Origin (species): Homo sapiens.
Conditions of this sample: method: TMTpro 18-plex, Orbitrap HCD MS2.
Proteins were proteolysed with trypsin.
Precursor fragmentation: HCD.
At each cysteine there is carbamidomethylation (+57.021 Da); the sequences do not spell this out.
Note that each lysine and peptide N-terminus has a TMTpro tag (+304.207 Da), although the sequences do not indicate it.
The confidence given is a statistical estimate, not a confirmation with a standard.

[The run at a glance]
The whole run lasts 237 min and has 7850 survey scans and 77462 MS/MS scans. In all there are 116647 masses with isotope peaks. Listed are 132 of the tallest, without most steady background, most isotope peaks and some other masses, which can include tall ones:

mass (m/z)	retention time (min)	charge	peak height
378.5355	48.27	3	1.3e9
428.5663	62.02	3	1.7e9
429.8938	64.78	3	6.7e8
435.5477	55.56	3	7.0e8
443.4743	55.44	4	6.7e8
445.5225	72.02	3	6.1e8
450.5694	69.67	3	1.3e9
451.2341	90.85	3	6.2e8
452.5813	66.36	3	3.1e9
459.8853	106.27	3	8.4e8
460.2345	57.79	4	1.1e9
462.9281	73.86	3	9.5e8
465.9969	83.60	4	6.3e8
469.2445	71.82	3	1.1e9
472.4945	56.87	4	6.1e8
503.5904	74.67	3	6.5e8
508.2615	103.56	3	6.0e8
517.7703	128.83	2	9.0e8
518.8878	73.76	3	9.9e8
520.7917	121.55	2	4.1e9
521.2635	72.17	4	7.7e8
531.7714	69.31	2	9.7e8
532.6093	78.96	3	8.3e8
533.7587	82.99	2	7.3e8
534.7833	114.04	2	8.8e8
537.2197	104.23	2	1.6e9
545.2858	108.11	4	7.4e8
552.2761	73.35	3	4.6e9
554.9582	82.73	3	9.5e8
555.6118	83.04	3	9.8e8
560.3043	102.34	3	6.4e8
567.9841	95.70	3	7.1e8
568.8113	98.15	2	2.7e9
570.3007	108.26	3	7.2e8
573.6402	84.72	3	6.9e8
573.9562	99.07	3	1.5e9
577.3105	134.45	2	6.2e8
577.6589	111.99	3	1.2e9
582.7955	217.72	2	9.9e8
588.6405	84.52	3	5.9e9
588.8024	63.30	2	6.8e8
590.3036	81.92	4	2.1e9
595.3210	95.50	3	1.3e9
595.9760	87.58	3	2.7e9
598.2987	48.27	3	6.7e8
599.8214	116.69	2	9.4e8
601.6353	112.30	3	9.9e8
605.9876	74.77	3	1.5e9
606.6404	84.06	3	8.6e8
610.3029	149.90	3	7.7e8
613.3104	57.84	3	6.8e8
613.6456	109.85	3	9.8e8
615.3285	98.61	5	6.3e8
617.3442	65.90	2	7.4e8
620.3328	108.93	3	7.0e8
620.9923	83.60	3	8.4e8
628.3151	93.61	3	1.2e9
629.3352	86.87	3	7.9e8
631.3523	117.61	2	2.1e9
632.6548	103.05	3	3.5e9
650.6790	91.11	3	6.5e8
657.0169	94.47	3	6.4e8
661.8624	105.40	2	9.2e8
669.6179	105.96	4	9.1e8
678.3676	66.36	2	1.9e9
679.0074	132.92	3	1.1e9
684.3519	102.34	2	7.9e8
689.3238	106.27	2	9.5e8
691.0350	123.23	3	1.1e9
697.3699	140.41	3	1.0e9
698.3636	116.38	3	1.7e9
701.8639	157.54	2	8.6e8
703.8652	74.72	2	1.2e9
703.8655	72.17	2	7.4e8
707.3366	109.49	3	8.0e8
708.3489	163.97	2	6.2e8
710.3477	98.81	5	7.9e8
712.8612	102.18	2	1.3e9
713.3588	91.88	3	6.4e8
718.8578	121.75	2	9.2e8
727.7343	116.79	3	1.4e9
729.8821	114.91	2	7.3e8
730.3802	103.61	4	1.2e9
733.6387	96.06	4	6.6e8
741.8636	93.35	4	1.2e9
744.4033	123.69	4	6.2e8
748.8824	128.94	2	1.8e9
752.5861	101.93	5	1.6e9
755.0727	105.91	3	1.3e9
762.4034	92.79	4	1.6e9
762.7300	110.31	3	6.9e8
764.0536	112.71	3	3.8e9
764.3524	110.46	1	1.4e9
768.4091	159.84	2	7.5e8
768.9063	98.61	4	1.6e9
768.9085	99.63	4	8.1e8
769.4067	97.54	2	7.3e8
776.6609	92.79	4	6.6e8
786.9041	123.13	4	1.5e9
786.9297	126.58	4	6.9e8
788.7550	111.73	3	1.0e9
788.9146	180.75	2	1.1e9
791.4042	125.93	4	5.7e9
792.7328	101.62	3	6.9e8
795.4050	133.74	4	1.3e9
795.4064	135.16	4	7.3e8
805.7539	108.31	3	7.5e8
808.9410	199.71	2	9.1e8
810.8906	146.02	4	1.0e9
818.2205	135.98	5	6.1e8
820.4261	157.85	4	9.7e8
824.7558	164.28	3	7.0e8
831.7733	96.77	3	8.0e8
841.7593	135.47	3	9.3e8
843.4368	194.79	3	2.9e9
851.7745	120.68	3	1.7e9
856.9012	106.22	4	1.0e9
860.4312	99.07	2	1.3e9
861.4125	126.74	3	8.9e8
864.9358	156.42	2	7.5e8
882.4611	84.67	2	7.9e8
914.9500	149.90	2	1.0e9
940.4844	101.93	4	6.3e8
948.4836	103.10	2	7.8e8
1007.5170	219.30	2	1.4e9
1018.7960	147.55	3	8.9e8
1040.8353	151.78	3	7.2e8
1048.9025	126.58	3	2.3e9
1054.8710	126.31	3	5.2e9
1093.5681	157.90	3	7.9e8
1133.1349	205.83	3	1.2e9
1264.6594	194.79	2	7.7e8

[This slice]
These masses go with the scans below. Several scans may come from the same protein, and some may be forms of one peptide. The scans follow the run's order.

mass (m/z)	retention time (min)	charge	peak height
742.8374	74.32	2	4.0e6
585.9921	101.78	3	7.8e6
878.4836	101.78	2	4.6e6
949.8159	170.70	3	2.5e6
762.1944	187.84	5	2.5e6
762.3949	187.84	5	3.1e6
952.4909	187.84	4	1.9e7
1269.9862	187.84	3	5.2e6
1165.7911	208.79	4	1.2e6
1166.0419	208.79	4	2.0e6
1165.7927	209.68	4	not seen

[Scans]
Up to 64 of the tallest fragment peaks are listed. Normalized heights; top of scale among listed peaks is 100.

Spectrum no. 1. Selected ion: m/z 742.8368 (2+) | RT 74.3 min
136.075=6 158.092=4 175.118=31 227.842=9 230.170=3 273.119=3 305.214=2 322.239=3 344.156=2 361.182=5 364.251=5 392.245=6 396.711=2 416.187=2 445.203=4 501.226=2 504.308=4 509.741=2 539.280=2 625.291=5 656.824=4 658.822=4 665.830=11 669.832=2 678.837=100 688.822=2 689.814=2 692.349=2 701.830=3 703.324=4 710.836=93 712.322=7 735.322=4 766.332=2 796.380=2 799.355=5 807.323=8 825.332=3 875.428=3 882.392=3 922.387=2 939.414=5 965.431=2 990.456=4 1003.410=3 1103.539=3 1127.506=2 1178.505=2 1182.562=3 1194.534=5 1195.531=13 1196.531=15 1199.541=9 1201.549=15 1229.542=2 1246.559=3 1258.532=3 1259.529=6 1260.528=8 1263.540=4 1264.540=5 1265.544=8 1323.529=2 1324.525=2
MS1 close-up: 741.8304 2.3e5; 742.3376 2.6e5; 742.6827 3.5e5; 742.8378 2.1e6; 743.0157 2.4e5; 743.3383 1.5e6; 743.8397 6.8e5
Ions assigned: 136.075 imm. Y, 158.092 y1-NH3, 175.118 y1, 273.119 y2-NH3, 305.214 intact tag, 344.156 y3-NH3, 361.182 y3, 364.251 a1, 392.245 b1, 445.203 y4-NH3, 539.280 b2, 625.291 y5, 710.836 precursor-CH4SO++, 712.322 y6, 796.380 b5-CH4SO, 799.355 y7, 882.392 y8-CH4SO, 1195.531 b8, 1196.531 b8 isotope, 1246.559 b9-CH4SO
Possible identities:
1) SM[+15.9949]M[+15.9949]SSYTADR - 0.99
Source protein: Protein SON (SON, P18583)

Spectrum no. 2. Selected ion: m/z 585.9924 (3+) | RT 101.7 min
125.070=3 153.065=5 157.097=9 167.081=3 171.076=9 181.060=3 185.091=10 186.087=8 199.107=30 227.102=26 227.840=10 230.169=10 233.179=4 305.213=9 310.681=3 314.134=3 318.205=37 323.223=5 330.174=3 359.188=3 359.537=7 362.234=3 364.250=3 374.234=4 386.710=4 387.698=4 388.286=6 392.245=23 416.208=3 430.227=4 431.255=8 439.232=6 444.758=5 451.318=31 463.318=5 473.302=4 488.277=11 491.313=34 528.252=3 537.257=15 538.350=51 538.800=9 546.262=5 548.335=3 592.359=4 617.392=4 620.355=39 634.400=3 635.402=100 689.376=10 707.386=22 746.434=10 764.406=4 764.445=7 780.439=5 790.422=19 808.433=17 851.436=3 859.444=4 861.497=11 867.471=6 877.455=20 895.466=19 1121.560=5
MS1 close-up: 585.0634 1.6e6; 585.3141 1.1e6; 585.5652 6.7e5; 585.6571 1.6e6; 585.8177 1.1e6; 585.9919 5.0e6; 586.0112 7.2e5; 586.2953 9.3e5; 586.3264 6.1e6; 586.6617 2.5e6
Ions assigned: 157.097 internal-SP-CO, 167.081 internal-SP-H2O, 185.091 internal-SP, 199.107 internal-PE-CO, 227.102 internal-PE, 305.213 intact tag, 314.134 internal-SPE, 318.205 y3++, 364.250 a1, 392.245 b1, 431.255 y5++, 451.318 y1, 463.318 a2, 473.302 b2-H2O, 491.313 b2, 538.350 y2, 592.359 a3, 617.392 y3-H2O, 620.355 b3, 635.402 y3, 689.376 b4-H2O, 707.386 b4, 746.434 y4-H2O, 764.445 y4, 780.439 a5, 790.422 b5-H2O, 808.433 b5, 861.497 y5, 867.471 a6, 877.455 b6-H2O, 895.466 b6, 1121.560 b8
Possible identities:
1) SVESTSPEPSK - 0.99
Source protein: Protein SON (SON, P18583)

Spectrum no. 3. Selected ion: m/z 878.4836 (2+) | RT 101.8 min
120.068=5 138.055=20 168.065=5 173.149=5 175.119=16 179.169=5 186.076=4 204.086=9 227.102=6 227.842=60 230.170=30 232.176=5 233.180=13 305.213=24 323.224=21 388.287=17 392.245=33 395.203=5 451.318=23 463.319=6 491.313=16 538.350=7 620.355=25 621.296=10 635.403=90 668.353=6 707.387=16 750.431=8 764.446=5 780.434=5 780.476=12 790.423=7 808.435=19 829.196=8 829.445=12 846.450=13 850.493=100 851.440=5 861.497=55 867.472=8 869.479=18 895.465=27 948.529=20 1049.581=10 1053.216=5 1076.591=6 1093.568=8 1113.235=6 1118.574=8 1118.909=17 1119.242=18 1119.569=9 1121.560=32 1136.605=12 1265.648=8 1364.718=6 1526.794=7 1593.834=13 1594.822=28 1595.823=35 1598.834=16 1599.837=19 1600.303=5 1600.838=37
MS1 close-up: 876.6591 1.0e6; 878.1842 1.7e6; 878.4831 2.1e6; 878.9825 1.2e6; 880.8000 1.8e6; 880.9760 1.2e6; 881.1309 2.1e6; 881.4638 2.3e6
The same neutral mass as scan 2, at another charge and at about the same time. Shared peaks include scan 2's b5, b6, b8, y1, y2, y3, y4 and y5.
Ions assigned: 227.102 internal-PE, 305.213 intact tag, 392.245 b1, 451.318 y1, 463.319 a2, 491.313 b2, 538.350 y2, 620.355 b3, 635.403 y3, 707.387 b4, 764.446 y4, 780.434 a5, 790.423 b5-H2O, 808.435 b5, 861.497 y5, 867.472 a6, 869.479 precursor-H2O++, 895.465 b6, 948.529 y6, 1049.581 y7, 1093.568 a8, 1121.560 b8, 1136.605 y8, 1265.648 y9, 1364.718 y10
Possible identities:
1) SVESTSPEPSK - 0.99
Source protein: Protein SON (SON, P18583)

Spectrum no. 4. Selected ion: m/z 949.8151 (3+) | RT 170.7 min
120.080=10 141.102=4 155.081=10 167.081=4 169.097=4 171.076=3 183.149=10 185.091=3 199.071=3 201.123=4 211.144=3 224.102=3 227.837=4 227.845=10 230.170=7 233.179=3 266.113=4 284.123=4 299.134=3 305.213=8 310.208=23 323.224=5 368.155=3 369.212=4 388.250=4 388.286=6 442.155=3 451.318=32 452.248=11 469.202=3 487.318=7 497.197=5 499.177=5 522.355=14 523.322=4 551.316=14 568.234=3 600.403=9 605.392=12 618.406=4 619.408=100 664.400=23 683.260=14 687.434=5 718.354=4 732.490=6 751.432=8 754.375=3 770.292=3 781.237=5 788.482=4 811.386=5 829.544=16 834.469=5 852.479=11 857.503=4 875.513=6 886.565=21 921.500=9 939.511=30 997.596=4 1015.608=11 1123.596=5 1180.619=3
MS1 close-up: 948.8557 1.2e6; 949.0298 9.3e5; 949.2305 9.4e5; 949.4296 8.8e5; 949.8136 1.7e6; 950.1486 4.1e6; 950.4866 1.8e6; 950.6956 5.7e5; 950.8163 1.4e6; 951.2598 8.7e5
Ions assigned: 141.102 internal-PA-CO, 155.081 internal-GP, 167.081 internal-SP-H2O, 169.097 internal-PA, 183.149 internal-PL-CO, 185.091 internal-SP, 201.123 internal-IS, 211.144 internal-PL, 266.113 internal-EGP-H2O, 284.123 internal-EGP, 299.134 internal-PSGG, 305.213 intact tag, 310.208 y3++, 451.318 y1, 452.248 b1, 487.318 b2-CH4SO, 522.355 y2, 523.322 a2, 551.316 b2, 600.403 b3-CH4SO, 619.408 y3, 664.400 b3, 687.434 b4-CH4SO, 732.490 y4, 751.432 b4, 788.482 b5-CH4SO, 829.544 y5, 834.469 b5-H2O, 852.479 b5, 875.513 b6-CH4SO, 886.565 y6, 921.500 b6-H2O, 939.511 b6, 997.596 y7-H2O, 1015.608 y7, 1123.596 b8, 1180.619 b9
Possible identities:
1) M[+15.9949]VISTSPSGGS[+79.9663]EADIEGPLPAK - 0.98
Source protein: Protein SON (SON, P18583)

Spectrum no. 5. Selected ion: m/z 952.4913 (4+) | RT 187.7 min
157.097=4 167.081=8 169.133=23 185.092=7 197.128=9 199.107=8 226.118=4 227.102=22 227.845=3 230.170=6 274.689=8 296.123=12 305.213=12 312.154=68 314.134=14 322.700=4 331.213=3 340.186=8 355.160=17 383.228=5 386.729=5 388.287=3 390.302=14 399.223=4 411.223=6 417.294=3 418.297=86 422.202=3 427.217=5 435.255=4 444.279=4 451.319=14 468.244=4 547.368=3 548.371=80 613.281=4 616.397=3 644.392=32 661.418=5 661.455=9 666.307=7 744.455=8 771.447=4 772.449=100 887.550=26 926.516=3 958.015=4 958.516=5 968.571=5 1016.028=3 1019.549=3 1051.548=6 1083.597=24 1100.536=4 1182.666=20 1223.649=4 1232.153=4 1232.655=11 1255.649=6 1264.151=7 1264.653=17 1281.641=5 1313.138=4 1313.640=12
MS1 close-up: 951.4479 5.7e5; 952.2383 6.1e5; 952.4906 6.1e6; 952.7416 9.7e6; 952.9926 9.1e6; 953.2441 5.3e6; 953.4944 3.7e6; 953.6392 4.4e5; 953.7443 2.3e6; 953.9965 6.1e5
Ions assigned: 157.097 internal-PS-CO, 167.081 internal-PS-H2O, 169.133 internal-PV-CO, 185.092 internal-PS, 197.128 internal-PV, 199.107 internal-PE-CO, 226.118 internal-QP, 227.102 internal-PE, 274.689 y2++, 296.123 internal-PSE-H2O, 305.213 intact tag, 312.154 internal-PVD, 314.134 internal-PSE, 340.186 internal-ELP, 355.160 internal-PEQ, 390.302 a1, 411.223 internal-PVDV, 418.297 b1, 427.217 internal-PSEI, 444.279 y5++, 451.319 y1, 468.244 internal-PQEL, 548.371 y2, 613.281 internal-PSEIAD, 616.397 a3, 644.392 b3, 661.455 y3, 666.307 internal-PEQPVD, 744.455 a4, 772.449 b4, 887.550 y5, 958.015 y14-H3PO4++, 958.516 y14-H3PO4++ isotope, 968.571 b6, 1083.597 b7, 1182.666 b8, 1264.151 y20-H3PO4++, 1264.653 y20-H3PO4++ isotope, 1313.138 y20++, 1313.640 y20++ isotope
Possible identities:
1) LPEQPVDVPSEIADS[+79.9663]SM[+15.9949]TRPQELPELPK - 0.35
2) LPEQPVDVPSEIADSS[+79.9663]M[+15.9949]TRPQELPELPK - 0.30
3) LPEQPVDVPSEIADSSM[+15.9949]T[+79.9663]RPQELPELPK - 0.20
The peaks do not settle the modification site.
Source protein: Protein SON (SON, P18583)

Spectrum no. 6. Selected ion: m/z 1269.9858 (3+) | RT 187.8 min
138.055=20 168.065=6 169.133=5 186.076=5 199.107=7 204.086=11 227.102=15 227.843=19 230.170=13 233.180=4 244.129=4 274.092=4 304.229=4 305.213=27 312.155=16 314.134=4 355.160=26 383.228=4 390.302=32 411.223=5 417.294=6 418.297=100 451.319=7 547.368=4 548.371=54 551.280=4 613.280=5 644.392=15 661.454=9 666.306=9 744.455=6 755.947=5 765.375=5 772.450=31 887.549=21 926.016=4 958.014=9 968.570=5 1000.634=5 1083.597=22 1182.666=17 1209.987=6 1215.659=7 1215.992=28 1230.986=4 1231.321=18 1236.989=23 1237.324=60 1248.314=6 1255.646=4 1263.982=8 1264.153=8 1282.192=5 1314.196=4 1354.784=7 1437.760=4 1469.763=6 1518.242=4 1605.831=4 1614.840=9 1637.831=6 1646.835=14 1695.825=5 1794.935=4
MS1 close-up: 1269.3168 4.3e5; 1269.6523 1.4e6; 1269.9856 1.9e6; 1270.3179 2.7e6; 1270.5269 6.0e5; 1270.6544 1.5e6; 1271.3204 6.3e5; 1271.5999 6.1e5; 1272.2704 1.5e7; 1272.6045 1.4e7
Ions assigned: 199.107 internal-PE-CO, 227.102 internal-PE, 305.213 intact tag, 312.155 internal-PVD, 314.134 internal-PSE, 355.160 internal-PEQ, 390.302 a1, 411.223 internal-PVDV, 418.297 b1, 451.319 y1, 548.371 y2, 551.280 internal-PEQPV, 613.280 internal-PSEIAD, 644.392 b3, 661.454 y3, 666.306 internal-PEQPVD, 744.455 a4, 755.947 y10++, 772.450 b4, 887.549 y5, 958.014 y14-H3PO4++, 968.570 b6, 1000.634 y6, 1083.597 b7, 1182.666 b8, 1236.989 precursor-H3PO4+++, 1237.324 precursor-H3PO4+++ isotope, 1248.314 precursor-CH4SO+++, 1263.982 precursor-NH3+++, 1264.153 y20-H3PO4++, 1354.784 y9, 1518.242 y24++, 1794.935 b14
Possible identities:
1) LPEQPVDVPSEIADSS[+79.9663]M[+15.9949]TRPQELPELPK at M+1 - 0.45
2) LPEQPVDVPSEIADS[+79.9663]SM[+15.9949]TRPQELPELPK at M+1 - 0.35
3) LPEQPVDVPSEIADSSM[+15.9949]T[+79.9663]RPQELPELPK at M+1 - 0.20
The peaks do not settle the modification site.
Source protein: Protein SON (SON, P18583)

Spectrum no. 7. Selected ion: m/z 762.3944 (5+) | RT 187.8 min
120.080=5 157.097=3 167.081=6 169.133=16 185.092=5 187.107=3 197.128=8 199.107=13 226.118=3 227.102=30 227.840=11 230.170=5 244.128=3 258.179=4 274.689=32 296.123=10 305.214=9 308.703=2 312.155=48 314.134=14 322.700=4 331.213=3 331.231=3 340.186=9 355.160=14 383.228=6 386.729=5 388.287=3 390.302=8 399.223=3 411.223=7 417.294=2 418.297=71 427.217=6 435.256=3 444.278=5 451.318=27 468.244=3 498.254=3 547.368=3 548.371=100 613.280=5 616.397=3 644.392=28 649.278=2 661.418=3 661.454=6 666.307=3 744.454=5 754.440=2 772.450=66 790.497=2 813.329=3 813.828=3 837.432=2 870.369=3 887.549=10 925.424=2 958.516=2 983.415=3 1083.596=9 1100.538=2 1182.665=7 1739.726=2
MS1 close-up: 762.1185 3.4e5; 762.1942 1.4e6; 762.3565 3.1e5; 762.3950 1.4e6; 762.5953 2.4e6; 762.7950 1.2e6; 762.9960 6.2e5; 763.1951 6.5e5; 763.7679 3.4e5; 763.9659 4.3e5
Ions assigned: 169.133 internal-PV-CO, 197.128 internal-PV, 199.107 internal-PE-CO, 226.118 internal-QP, 227.102 internal-PE, 274.689 y2++, 305.214 intact tag, 312.155 internal-PVD, 331.231 y3++, 340.186 internal-ELP, 355.160 internal-PEQ, 390.302 a1, 411.223 internal-PVDV, 418.297 b1, 444.278 y5++, 451.318 y1, 468.244 internal-PQEL, 548.371 y2, 616.397 a3, 644.392 b3, 661.454 y3, 666.307 internal-PEQPVD, 744.454 a4, 754.440 b4-H2O, 772.450 b4, 790.497 y4, 887.549 y5, 1083.596 b7, 1182.665 b8
Possible identities:
1) LPEQPVDVPS[+79.9663]EIADSSM[+15.9949]TRPQELPELPK at M+1 - 0.30
2) LPEQPVDVPSEIADS[+79.9663]SM[+15.9949]TRPQELPELPK at M+1 - 0.25
3) LPEQPVDVPSEIADSS[+79.9663]M[+15.9949]TRPQELPELPK at M+1 - 0.20
4) LPEQPVDVPSEIADSSM[+15.9949]T[+79.9663]RPQELPELPK at M+1 - 0.10
The peaks do not settle the modification site.
Source protein: Protein SON (SON, P18583)

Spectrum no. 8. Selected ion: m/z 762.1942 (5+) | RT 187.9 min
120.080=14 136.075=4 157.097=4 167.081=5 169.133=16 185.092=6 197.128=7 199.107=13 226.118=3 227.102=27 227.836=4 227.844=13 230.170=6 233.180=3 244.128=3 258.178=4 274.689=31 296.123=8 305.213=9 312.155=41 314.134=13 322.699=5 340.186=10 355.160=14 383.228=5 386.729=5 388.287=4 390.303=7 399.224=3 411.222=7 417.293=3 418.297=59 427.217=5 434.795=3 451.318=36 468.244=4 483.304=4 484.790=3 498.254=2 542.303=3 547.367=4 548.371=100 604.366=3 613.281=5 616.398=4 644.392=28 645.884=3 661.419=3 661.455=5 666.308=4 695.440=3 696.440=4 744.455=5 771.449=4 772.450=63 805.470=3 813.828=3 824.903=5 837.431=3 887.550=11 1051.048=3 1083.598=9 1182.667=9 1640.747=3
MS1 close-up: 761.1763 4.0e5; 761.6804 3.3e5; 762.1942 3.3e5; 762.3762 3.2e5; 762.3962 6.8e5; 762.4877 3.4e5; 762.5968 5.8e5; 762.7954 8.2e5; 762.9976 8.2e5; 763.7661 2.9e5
Ions assigned: 157.097 internal-PS-CO, 167.081 internal-PS-H2O, 169.133 internal-PV-CO, 185.092 internal-PS, 197.128 internal-PV, 199.107 internal-PE-CO, 226.118 internal-QP, 227.102 internal-PE, 274.689 y2++, 296.123 internal-PSE-H2O, 305.213 intact tag, 312.155 internal-PVD, 314.134 internal-PSE, 340.186 internal-ELP, 355.160 internal-PEQ, 390.303 a1, 411.222 internal-PVDV, 418.297 b1, 427.217 internal-PSEI, 451.318 y1, 468.244 internal-PQEL, 498.254 internal-PSEIA, 548.371 y2, 613.281 internal-PSEIAD, 616.398 a3, 644.392 b3, 661.455 y3, 666.308 internal-PEQPVD, 744.455 a4, 772.450 b4, 887.550 y5, 1051.048 y16-H3PO4++, 1083.598 b7, 1182.667 b8
Possible identities:
1) LPEQPVDVPSEIADS[+79.9663]SM[+15.9949]TRPQELPELPK - 0.35
2) LPEQPVDVPSEIADSS[+79.9663]M[+15.9949]TRPQELPELPK - 0.25
3) LPEQPVDVPSEIADSSM[+15.9949]T[+79.9663]RPQELPELPK - 0.15
4) LPEQPVDVPS[+79.9663]EIADSSM[+15.9949]TRPQELPELPK - 0.10
The peaks do not settle the modification site.
Source protein: Protein SON (SON, P18583)

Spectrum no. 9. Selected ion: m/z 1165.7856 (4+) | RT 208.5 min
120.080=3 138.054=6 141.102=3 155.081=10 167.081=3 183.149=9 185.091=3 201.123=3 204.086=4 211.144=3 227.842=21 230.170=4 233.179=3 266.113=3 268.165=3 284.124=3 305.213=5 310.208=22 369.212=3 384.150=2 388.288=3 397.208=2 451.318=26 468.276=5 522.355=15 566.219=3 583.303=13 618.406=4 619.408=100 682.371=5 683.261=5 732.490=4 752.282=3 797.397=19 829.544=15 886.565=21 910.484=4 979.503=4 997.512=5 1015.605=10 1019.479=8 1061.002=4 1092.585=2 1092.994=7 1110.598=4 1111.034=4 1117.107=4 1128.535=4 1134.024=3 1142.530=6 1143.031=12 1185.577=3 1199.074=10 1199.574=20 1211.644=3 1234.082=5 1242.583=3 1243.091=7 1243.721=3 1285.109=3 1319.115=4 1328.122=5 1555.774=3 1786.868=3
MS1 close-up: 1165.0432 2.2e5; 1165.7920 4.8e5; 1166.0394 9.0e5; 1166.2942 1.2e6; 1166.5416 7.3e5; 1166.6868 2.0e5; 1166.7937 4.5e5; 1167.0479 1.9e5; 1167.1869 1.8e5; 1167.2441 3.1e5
Ions assigned: 155.081 internal-GP, 167.081 internal-PS-H2O, 183.149 internal-PL-CO, 185.091 internal-PS, 201.123 internal-LS, 211.144 internal-PL, 266.113 internal-EGP-H2O, 268.165 internal-GPL, 284.124 internal-EGP, 305.213 intact tag, 310.208 y3++, 397.208 internal-IEGP, 451.318 y1, 468.276 b1, 522.355 y2, 583.303 b2, 619.408 y3, 682.371 b3, 732.490 y4, 797.397 b4, 829.544 y5, 886.565 y6, 910.484 b5, 979.503 b6-H2O, 997.512 b6, 1015.605 y7, 1019.479 b15++, 1092.585 b7-H2O, 1092.994 b16++, 1110.598 b7, 1134.024 b17-NH3++, 1142.530 b17++, 1143.031 b17++ isotope, 1199.074 b18++, 1199.574 b18++ isotope, 1211.644 b8, 1234.082 b19-NH3++, 1242.583 b19++, 1243.091 b19++ isotope, 1243.721 y9, 1555.774 b11
Possible identities:
1) YDVDLSLTTQDTEHDM[+15.9949]VISTS[+79.9663]PSGGS[+79.9663]EADIEGPLPAK - 0.30
2) YDVDLSLTTQDTEHDM[+15.9949]VISTS[+79.9663]PS[+79.9663]GGSEADIEGPLPAK - 0.30
3) YDVDLSLTTQDTEHDM[+15.9949]VIST[+79.9663]S[+79.9663]PSGGSEADIEGPLPAK - 0.15
4) YDVDLSLTTQDTEHDM[+15.9949]VISTSPS[+79.9663]GGS[+79.9663]EADIEGPLPAK - 0.05
The peaks do not settle the modification site.
Source protein: Protein SON (SON, P18583), if the peptide is right

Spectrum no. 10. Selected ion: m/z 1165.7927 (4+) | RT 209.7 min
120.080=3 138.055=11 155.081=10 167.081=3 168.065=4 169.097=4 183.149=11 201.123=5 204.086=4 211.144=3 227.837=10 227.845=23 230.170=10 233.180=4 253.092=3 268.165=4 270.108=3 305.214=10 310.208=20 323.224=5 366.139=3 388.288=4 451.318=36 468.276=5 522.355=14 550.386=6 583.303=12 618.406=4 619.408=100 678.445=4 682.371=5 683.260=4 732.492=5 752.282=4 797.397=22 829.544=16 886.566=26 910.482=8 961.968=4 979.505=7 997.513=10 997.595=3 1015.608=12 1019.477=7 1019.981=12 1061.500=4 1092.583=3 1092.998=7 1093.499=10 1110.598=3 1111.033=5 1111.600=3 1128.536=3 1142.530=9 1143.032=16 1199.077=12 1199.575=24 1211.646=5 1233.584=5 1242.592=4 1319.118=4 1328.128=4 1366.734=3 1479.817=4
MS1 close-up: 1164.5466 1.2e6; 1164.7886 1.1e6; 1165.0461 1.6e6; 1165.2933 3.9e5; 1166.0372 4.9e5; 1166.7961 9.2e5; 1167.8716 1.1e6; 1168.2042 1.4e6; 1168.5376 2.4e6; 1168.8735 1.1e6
Ions assigned: 155.081 internal-GP, 169.097 internal-PA, 183.149 internal-PL-CO, 201.123 internal-LS, 211.144 internal-PL, 253.092 internal-HD, 268.165 internal-GPL, 305.214 intact tag, 310.208 y3++, 451.318 y1, 468.276 b1, 522.355 y2, 583.303 b2, 619.408 y3, 682.371 b3, 732.492 y4, 797.397 b4, 829.544 y5, 886.566 y6, 910.482 b5, 961.968 b14++, 979.505 b6-H2O, 997.513 b6, 997.595 y7-H2O, 1015.608 y7, 1019.477 b15++, 1019.981 b15++ isotope, 1092.583 b7-H2O, 1092.998 b16++, 1093.499 b16++ isotope, 1110.598 b7, 1111.600 b7 isotope, 1142.530 b17++, 1143.032 b17++ isotope, 1199.077 b18++, 1199.575 b18++ isotope, 1211.646 b8, 1233.584 b19-H2O++, 1242.592 b19++
Possible identities:
1) YDVDLSLTTQDTEHDM[+15.9949]VISTS[+79.9663]PSGGS[+79.9663]EADIEGPLPAK - 0.25
2) YDVDLSLTTQDTEHDM[+15.9949]VISTS[+79.9663]PS[+79.9663]GGSEADIEGPLPAK - 0.25
3) YDVDLSLTTQDTEHDM[+15.9949]VIS[+79.9663]TS[+79.9663]PSGGSEADIEGPLPAK - 0.15
4) YDVDLSLTTQDTEHDM[+15.9949]VIST[+79.9663]S[+79.9663]PSGGSEADIEGPLPAK - 0.10
The peaks do not settle the modification site.
Source protein: Protein SON (SON, P18583), if the peptide is right

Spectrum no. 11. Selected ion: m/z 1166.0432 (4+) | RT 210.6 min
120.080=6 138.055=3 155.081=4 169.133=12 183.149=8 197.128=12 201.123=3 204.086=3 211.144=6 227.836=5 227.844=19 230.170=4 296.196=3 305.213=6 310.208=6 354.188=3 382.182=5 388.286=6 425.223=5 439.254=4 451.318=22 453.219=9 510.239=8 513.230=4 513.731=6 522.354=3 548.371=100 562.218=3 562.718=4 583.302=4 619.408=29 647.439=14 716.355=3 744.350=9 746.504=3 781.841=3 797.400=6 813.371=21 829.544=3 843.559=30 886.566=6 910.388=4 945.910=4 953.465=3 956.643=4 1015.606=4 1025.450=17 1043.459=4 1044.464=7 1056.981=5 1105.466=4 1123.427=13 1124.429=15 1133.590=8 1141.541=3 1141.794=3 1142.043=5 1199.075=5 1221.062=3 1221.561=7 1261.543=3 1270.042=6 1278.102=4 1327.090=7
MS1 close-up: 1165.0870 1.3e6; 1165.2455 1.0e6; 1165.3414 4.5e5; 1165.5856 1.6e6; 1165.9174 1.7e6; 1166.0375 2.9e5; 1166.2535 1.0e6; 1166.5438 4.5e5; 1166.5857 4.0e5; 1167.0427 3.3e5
Ions assigned: 305.213 intact tag, 310.208 y3++, 451.318 y1, 522.354 y2, 583.302 b2, 619.408 y3, 797.400 b4, 829.544 y5, 886.566 y6, 1015.606 y7, 1199.075 b18++
Possible identities:
1) YDVDLSLTTQDTEHDM[+15.9949]VISTS[+79.9663]PSGGS[+79.9663]EADIEGPLPAK at M+1 - 0.15
2) YDVDLSLTTQDTEHDM[+15.9949]VISTS[+79.9663]PS[+79.9663]GGSEADIEGPLPAK at M+1 - 0.15
3) YDVDLSLTTQDTEHDM[+15.9949]VIS[+79.9663]TS[+79.9663]PSGGSEADIEGPLPAK at M+1 - 0.10
4) YDVDLSLTTQDTEHDM[+15.9949]VIST[+79.9663]S[+79.9663]PSGGSEADIEGPLPAK at M+1 - 0.05
The peaks do not settle the modification site.
Source protein: Protein SON (SON, P18583), if the peptide is right

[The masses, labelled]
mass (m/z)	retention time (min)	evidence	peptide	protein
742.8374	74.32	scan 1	SM[+15.9949]M[+15.9949]SSYTADR	SON
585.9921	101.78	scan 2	SVESTSPEPSK	SON
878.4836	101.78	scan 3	SVESTSPEPSK	SON
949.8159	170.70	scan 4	M[+15.9949]VISTSPSGGS[+79.9663]EADIEGPLPAK	SON
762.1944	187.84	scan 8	LPEQPVDVPSEIADS[+79.9663]SM[+15.9949]TRPQELPELPK (site uncertain)	SON
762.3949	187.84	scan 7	LPEQPVDVPS[+79.9663]EIADSSM[+15.9949]TRPQELPELPK at M+1 (site uncertain)	SON
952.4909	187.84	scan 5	LPEQPVDVPSEIADS[+79.9663]SM[+15.9949]TRPQELPELPK (site uncertain)	SON
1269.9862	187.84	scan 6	LPEQPVDVPSEIADSS[+79.9663]M[+15.9949]TRPQELPELPK at M+1 (site uncertain)	SON
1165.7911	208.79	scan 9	YDVDLSLTTQDTEHDM[+15.9949]VISTS[+79.9663]PSGGS[+79.9663]EADIEGPLPAK (only a guess)	SON, if the peptide is right
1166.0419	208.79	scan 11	YDVDLSLTTQDTEHDM[+15.9949]VISTS[+79.9663]PSGGS[+79.9663]EADIEGPLPAK at M+1 (only a guess)	SON, if the peptide is right
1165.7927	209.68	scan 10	YDVDLSLTTQDTEHDM[+15.9949]VISTS[+79.9663]PSGGS[+79.9663]EADIEGPLPAK (only a guess)	SON, if the peptide is right

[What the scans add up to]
- Scans 1, 2, 3, 4, 5, 6, 7 and 8: 4 peptides of Protein SON (SON, P18583). These scans cover residues 278-288, 339-366, 1113-1122 and 1641-1662 of its 2426 residues. Scans 9, 10 and 11 may belong here too.